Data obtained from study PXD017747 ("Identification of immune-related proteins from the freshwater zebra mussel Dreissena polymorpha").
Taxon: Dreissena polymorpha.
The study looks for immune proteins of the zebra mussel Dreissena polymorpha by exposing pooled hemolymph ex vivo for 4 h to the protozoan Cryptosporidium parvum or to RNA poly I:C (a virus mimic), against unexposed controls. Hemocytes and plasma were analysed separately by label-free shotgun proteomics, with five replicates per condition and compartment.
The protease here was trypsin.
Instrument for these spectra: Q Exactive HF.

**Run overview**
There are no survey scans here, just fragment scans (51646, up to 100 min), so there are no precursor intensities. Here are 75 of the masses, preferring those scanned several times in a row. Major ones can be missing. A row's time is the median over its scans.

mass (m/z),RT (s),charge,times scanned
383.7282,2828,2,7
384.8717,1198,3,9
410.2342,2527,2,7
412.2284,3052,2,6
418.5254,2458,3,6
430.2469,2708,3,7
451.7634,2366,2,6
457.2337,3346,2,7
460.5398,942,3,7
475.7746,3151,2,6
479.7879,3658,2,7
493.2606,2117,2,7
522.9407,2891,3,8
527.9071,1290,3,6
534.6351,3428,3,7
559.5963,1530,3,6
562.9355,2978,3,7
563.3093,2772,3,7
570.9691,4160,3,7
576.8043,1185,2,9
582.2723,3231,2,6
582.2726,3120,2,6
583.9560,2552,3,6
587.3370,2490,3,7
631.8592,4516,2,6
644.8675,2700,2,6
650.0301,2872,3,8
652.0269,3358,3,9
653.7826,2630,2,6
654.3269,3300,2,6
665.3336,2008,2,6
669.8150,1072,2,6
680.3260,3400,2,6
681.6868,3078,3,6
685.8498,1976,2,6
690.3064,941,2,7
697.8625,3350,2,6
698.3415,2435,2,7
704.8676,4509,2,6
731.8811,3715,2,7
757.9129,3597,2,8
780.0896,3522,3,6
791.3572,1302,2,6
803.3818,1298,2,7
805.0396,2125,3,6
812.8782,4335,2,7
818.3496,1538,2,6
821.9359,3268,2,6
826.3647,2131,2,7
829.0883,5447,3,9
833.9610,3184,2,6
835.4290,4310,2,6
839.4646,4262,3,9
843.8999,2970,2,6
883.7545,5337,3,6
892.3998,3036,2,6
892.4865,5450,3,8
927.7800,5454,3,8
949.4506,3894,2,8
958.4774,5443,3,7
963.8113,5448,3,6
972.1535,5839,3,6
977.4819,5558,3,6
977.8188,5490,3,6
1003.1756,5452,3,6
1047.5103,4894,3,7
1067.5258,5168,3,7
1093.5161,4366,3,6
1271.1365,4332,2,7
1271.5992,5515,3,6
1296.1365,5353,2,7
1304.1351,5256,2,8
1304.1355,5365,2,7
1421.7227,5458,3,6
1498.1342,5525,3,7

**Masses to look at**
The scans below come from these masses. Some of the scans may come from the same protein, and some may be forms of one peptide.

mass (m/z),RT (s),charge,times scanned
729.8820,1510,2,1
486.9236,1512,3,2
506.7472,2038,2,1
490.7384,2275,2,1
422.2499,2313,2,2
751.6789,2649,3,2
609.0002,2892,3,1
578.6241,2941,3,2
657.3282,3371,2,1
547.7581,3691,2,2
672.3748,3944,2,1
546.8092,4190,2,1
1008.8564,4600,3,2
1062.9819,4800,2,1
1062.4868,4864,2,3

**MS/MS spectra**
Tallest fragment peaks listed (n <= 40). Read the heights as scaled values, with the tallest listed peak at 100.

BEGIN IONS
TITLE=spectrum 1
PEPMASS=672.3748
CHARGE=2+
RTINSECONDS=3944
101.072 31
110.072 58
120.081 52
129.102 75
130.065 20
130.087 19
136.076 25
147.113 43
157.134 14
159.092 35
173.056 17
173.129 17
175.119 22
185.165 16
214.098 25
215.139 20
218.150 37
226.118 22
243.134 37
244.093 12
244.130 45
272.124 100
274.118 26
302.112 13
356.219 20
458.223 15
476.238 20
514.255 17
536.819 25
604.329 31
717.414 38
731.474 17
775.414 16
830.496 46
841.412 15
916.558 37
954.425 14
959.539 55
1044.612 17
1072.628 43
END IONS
Best hit: unidentified

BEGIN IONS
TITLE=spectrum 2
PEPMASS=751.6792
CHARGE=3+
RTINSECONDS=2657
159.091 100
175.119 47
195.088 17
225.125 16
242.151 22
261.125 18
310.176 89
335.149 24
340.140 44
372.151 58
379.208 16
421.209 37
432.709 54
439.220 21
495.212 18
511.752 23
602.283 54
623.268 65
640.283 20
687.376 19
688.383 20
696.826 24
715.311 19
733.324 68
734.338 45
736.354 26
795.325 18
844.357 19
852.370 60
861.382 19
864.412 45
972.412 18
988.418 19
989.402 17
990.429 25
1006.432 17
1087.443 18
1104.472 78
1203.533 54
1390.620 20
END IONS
Best hit: IQHGYHQWVNEQMYEYK
Posterior probability: 0.99
From: C-type lectin domain-containing protein (DPMN_099169, A0A9D4LF39)
Assigned peaks:
imm(W) 159.091
int HG 195.088
b2-NH3 225.125
b2 242.151
y2 310.176
int NEQ 372.151
b3 379.208
y3-H2O 421.209
b7^2 432.709
y3 439.220
int HGYH 495.212
y4 602.283
b11^2 696.826
y5-H2O 715.311
y5 733.324
b6 736.354
y6-NH3 844.357
y6 861.382
b7 864.412
y7 990.429
y15^2 1006.432
y8-NH3 1087.443
y8 1104.472
y9 1203.533

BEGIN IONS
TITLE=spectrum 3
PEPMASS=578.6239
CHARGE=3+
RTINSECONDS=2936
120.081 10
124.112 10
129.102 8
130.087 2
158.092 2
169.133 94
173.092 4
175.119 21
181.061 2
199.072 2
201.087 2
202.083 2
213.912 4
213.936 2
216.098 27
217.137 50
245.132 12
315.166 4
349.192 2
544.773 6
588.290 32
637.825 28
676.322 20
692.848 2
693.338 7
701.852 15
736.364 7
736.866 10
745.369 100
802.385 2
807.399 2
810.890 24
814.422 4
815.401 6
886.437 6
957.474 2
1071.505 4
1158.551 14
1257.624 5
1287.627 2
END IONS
Best hit: no confident match

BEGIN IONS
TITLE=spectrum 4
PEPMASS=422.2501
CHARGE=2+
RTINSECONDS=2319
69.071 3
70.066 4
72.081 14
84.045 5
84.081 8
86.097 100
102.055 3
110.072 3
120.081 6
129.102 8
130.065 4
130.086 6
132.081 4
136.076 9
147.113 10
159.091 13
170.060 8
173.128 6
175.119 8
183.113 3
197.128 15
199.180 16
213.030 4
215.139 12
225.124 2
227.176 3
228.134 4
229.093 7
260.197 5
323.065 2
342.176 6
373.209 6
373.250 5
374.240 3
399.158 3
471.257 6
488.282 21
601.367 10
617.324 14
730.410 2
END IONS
Best hit: ELINNLK
Posterior probability: 0.90
From: MIB/HERC2 domain-containing protein (DPMN_077952, A0A9D3YQA5)
Assigned peaks:
imm(E-H2O) 84.045
imm(K-NH3) 84.081
imm(L/I) 86.097
a1 102.055
y1-H2O 129.102
y1-NH3 130.086
y1 147.113
int LI-CO 199.180
a2 215.139
b2-H2O 225.124
int LI 227.176
int IN 228.134
int NN 229.093
y2 260.197
int INN 342.176
y3 374.240
y4-NH3 471.257
y4 488.282
y5 601.367

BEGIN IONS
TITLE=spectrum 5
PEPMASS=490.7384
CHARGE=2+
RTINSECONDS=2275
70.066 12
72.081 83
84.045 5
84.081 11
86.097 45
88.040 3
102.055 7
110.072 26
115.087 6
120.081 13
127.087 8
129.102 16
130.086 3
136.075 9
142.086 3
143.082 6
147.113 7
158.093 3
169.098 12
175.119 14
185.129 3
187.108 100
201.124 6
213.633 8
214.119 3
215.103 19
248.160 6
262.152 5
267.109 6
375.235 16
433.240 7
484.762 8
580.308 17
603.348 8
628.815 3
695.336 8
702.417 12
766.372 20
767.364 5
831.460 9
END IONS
Best hit: DVADFGGATK
Posterior probability: 0.99
From: Thioredoxin domain-containing protein (DPMN_148507, A0A9D4F9Z3)
Assigned peaks:
imm(V) 72.081
imm(K-NH3) 84.081
a1 88.040
imm(F) 120.081
y1-H2O 129.102
y1-NH3 130.086
y1 147.113
a2 187.108
b2 215.103
y2 248.160
y5 433.240
y6 580.308
y7 695.336
y8 766.372

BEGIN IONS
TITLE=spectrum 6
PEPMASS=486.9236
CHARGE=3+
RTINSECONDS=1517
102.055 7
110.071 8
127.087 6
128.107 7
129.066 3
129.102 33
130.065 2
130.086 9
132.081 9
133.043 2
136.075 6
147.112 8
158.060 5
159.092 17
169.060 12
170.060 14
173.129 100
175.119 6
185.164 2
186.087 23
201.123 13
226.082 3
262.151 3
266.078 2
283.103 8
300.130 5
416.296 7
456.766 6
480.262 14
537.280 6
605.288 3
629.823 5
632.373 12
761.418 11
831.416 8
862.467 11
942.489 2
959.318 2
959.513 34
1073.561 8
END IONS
Best hit: SLGQNPTESEIRK
Posterior probability: 0.99
From: EF-hand domain-containing protein (DPMN_078217, A0A9D4BQB1)
Assigned peaks:
imm(E) 102.055
y1-H2O 129.102
y1-NH3 130.086
y1 147.112
a2 173.129
int GQ 186.087
b2 201.123
int GQN 300.130
y3 416.296
y8^2 480.262
y9^2 537.280
y11^2 629.823
y5 632.373
y6 761.418
y7 862.467
y8-NH3 942.489
y8 959.513
y9 1073.561

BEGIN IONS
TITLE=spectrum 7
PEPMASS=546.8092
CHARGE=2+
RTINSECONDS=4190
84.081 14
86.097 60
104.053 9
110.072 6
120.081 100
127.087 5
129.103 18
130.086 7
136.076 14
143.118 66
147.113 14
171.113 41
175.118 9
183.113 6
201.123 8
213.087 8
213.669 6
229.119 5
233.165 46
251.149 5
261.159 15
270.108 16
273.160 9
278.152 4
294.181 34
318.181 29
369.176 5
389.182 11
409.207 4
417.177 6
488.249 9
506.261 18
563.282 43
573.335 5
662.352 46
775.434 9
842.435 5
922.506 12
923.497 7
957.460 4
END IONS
Best hit: AVFIVGPDFK
Posterior probability: 0.99
From: Thioredoxin domain-containing protein (DPMN_148507, A0A9D4F9Z3)
Assigned peaks:
imm(K-NH3) 84.081
imm(L/I) 86.097
imm(F) 120.081
y1-H2O 129.103
y1-NH3 130.086
a2 143.118
y1 147.113
b2 171.113
int PD 213.087
int FI-CO 233.165
int FI 261.159
int GPD 270.108
y2 294.181
b3 318.181
int VGPD 369.176
y3 409.207
int GPDF 417.177
y4-H2O 488.249
y4 506.261
y5 563.282
y6 662.352
y7 775.434
y8 922.506

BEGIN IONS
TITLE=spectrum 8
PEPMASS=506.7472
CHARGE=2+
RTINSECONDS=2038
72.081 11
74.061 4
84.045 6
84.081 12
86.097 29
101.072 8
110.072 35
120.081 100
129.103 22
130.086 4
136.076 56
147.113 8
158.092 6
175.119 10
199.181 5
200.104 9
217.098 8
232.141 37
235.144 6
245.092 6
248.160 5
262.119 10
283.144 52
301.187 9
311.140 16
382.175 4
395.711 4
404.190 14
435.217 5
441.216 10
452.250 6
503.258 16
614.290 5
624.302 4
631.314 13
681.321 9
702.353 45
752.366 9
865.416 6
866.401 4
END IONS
Best hit: FYAQVGDGR
Posterior probability: 0.99
From: Endoglucanase (DPMN_065642, A0A9D3YWV0)
Assigned peaks:
imm(V) 72.081
imm(Q-NH3) 84.045
imm(Q) 101.072
imm(F) 120.081
imm(Y) 136.076
y1-NH3 158.092
y1 175.119
int AQ 200.104
y2 232.141
a2 283.144
b2 311.140
b3 382.175
y4 404.190
y5 503.258
y6-NH3 614.290
y6 631.314
y7 702.353
y8 865.416
Probable co-eluting peptide: FNAGGDGFTK, charge 2, m/z 507.24; its peaks: y1 147.113, y2 248.160, b2 262.119, y4 452.250, y6 624.302, y7 681.321, y9 866.401

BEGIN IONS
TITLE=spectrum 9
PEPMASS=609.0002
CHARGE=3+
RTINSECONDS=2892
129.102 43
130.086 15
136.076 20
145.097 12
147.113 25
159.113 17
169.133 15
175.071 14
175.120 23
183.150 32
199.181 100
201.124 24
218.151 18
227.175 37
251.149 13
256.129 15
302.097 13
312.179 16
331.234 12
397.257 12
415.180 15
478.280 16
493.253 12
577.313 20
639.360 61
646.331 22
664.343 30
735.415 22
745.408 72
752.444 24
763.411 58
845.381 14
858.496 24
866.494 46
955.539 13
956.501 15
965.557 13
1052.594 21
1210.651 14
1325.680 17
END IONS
Best hit: ILSSVDGTSVNIGANHIK
Posterior probability: 0.99
From: Sushi domain-containing protein (DPMN_061126, A0A9D4HI63)
Assigned peaks:
y1-H2O 129.102
y1-NH3 130.086
y1 147.113
int SS 175.071
a2 199.181
int LS 201.124
b2 227.175
int HI 251.149
y3 397.257
y11^2 577.313
y6 639.360
y7-NH3 735.415
y7 752.444
y8 866.494
y9 965.557
y10 1052.594
y12 1210.651
y13 1325.680

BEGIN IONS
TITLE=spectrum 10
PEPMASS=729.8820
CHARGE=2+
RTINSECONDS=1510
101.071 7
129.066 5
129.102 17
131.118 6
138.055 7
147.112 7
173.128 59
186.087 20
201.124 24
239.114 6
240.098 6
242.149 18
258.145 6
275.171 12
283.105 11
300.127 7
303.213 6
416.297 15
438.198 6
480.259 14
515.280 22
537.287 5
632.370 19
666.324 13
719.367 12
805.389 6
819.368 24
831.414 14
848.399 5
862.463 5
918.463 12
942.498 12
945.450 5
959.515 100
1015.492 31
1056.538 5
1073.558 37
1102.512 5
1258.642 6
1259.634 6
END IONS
The same neutral mass as scan 6, in a different charge state and at about the same time. Recurring here: that scan's y1, y3, y5, y7, y8, y8^2, y9 and y9^2.
Best hit: SLGQNPTESEIRK
Posterior probability: 0.99
From: EF-hand domain-containing protein (DPMN_078217, A0A9D4BQB1)
Assigned peaks:
imm(Q) 101.071
y1-H2O 129.102
y1 147.112
a2 173.128
int GQ 186.087
b2 201.124
b3 258.145
y2 303.213
y3 416.297
y8^2 480.259
y9^2 537.287
y5 632.370
y7 862.463
y8-NH3 942.498
y8 959.515
y9-NH3 1056.538
y9 1073.558
y11 1258.642
Probable co-eluting peptide: VGSNSPVSGC(cam)PAAEK, charge 2, m/z 730.35; its peaks: y5 515.280, y8 819.368, y10 1015.492, y11 1102.512

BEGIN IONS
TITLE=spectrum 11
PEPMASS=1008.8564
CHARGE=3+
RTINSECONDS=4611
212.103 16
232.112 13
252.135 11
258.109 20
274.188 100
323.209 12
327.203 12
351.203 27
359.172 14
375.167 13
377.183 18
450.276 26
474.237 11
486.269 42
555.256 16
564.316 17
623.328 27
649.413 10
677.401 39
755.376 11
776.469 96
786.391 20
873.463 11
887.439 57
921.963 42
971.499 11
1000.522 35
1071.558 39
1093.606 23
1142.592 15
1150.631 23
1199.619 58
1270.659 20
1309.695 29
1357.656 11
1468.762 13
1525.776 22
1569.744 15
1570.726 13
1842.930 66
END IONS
Best hit: no confident match
A peptide near this m/z would explain some peaks: EAGFPPGVVNIVPGYGPTAGAAITYHPDVR, charge 3, m/z 1008.19; its peaks: b3 258.109, y2 274.188, y4 486.269, y5 623.328, b8 755.376, y6 786.391, y7 887.439, y8 1000.522, y9 1071.558, y10 1142.592, y11 1199.619, y12 1270.659, y14 1468.762, y15 1525.776

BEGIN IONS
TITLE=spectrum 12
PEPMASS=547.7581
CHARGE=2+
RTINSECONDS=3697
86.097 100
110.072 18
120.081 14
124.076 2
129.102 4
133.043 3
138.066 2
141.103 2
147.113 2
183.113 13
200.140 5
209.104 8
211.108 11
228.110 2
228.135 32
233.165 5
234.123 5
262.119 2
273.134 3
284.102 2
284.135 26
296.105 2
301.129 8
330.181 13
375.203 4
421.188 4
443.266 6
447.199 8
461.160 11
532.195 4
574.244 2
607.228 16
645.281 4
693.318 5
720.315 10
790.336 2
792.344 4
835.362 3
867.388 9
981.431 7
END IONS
Best hit: INFLC(cam)YHAG
Posterior probability: 0.50
Alternative assignments: LNFLC(cam)YHAG - 0.50
Leucine and isoleucine cannot be told apart here.
From: C-type lectin domain-containing protein (DPMN_099169, A0A9D4LF39)
Assigned peaks (top candidate):
imm(L/I) 86.097
imm(H) 110.072
imm(F) 120.081
imm(C(cam)) 133.043
a2 200.140
int HA 209.104
b2-NH3 211.108
b2 228.135
int NF-CO 234.123
int NF 262.119
int YH-CO 273.134
y3 284.135
int YH 301.129
b3 375.203
int FLC(cam) 421.188
y4 447.199
int C(cam)YH 461.160
int C(cam)YHA 532.195
int LC(cam)YH 574.244
y5 607.228
y6 720.315
y7 867.388
y8 981.431

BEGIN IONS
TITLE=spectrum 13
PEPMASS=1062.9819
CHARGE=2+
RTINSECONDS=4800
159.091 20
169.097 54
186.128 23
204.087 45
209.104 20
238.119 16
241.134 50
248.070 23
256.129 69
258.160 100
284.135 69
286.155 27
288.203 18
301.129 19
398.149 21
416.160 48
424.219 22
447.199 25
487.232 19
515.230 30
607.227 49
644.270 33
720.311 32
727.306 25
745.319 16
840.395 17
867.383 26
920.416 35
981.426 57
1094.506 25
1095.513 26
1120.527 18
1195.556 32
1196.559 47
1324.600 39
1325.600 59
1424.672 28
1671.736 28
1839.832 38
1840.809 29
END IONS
Best hit: WVPASC(cam)VETIN(deam)FLC(cam)YHAG
Posterior probability: 0.30
Alternative assignments: WVPASC(cam)VETLN(deam)FLC(cam)YHAG - 0.30; anything else - 0.40
Leucine and isoleucine cannot be told apart here.
From: C-type lectin domain-containing protein (DPMN_099169, A0A9D4LF39), if the peptide is right
Assigned peaks (top candidate):
imm(W) 159.091
int HA 209.104
a2 258.160
y3 284.135
b2 286.155
y4 447.199
y5 607.227
y6 720.311
y7 867.383
y16^2 920.416
b16-NH3^2 981.426
y9 1095.513
y10 1196.559
y11 1325.600
y12 1424.672
y14 1671.736
y16 1839.832

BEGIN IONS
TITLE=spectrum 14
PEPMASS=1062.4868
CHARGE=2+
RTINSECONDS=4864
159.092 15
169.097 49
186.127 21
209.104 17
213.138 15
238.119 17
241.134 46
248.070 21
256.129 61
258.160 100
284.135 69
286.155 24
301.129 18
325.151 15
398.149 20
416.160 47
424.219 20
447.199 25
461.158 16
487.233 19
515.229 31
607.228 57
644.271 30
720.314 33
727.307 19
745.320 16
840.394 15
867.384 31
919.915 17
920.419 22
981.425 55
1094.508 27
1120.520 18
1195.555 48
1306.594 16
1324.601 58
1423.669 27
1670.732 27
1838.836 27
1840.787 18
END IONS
Best hit: WVPASC(cam)VETINFLC(cam)YHAG
Posterior probability: 0.50
Alternative assignments: WVPASC(cam)VETLNFLC(cam)YHAG - 0.50
Leucine and isoleucine cannot be told apart here.
From: C-type lectin domain-containing protein (DPMN_099169, A0A9D4LF39)
Assigned peaks (top candidate):
imm(W) 159.092
int PA 169.097
int HA 209.104
int PAS-H2O 238.119
int SC(cam) 248.070
int PAS 256.129
a2 258.160
y3 284.135
b2 286.155
int YH 301.129
int PASC(cam) 416.160
y4 447.199
int C(cam)YH 461.158
int PASC(cam)V 515.229
y5 607.228
int PASC(cam)VE 644.271
y6 720.314
y7 867.384
y16^2 919.915
y16^2 isotope 920.419
y8 981.425
y9 1094.508
y10 1195.555
y11-H2O 1306.594
y11 1324.601
y12 1423.669
y14 1670.732
y16 1838.836

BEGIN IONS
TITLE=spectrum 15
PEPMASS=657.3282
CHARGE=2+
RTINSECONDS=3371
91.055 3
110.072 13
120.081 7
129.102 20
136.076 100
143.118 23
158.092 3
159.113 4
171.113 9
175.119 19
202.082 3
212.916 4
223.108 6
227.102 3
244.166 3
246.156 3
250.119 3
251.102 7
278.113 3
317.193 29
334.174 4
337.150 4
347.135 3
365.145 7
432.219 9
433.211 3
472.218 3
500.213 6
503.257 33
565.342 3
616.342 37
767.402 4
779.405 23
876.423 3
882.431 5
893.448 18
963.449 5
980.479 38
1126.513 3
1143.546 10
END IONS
Best hit: GLYSNYIADAAR
Posterior probability: 0.99
From: Endoglucanase (DPMN_065642, A0A9D3YWV0)
Assigned peaks:
imm(Y) 136.076
a2 143.118
y1-NH3 158.092
b2 171.113
y1 175.119
int SN 202.082
int YS-CO 223.108
y2 246.156
int NY-CO 250.119
int YS 251.102
int NY 278.113
y3 317.193
b3 334.174
int YSN-H2O 347.135
int YSN 365.145
y4 432.219
y5 503.257
y6 616.342
y7 779.405
y8-NH3 876.423
b8 882.431
y8 893.448
y9-NH3 963.449
y9 980.479
y10-NH3 1126.513
y10 1143.546

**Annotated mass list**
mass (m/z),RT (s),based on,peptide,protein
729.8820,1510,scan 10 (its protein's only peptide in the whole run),SLGQNPTESEIRK,EF-hand domain-containing protein (A0A9D4BQB1) (rests on one peptide)
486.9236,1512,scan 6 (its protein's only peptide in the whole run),SLGQNPTESEIRK,EF-hand domain-containing protein (A0A9D4BQB1) (rests on one peptide)
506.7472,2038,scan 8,FYAQVGDGR,Endoglucanase (A0A9D3YWV0)
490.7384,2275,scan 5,DVADFGGATK,Thioredoxin domain-containing protein (A0A9D4F9Z3)
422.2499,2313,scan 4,ELINNLK,MIB/HERC2 domain-containing protein (A0A9D3YQA5)
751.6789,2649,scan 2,IQHGYHQWVNEQMYEYK,C-type lectin domain-containing protein (A0A9D4LF39)
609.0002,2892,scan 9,ILSSVDGTSVNIGANHIK,Sushi domain-containing protein (A0A9D4HI63)
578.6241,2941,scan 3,unassigned,-
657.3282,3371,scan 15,GLYSNYIADAAR,Endoglucanase (A0A9D3YWV0)
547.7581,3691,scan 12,INFLC(cam)YHAG (I or L uncertain),C-type lectin domain-containing protein (A0A9D4LF39)
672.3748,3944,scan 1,unassigned,-
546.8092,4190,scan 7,AVFIVGPDFK,Thioredoxin domain-containing protein (A0A9D4F9Z3)
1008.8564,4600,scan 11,unassigned,-
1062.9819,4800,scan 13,WVPASC(cam)VETIN(deam)FLC(cam)YHAG (only a guess),"C-type lectin domain-containing protein (A0A9D4LF39), if the peptide is right"
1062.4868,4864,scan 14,WVPASC(cam)VETINFLC(cam)YHAG (I or L uncertain),C-type lectin domain-containing protein (A0A9D4LF39)

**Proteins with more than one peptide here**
- Scans 2, 12 and 14: 3 peptides of C-type lectin domain-containing protein (DPMN_099169, A0A9D4LF39). These scans cover residues 140-157 and 175-191 of its 200 residues. Scan 13 may belong here too.
- Scans 5 and 7: 2 peptides of Thioredoxin domain-containing protein (DPMN_148507, A0A9D4F9Z3). These scans cover residues 89-98 and 134-143 of its 227 residues.
- Scans 8 and 15: 2 peptides of Endoglucanase (DPMN_065642, A0A9D3YWV0). These scans cover residues 335-343 and 415-426 of its 668 residues.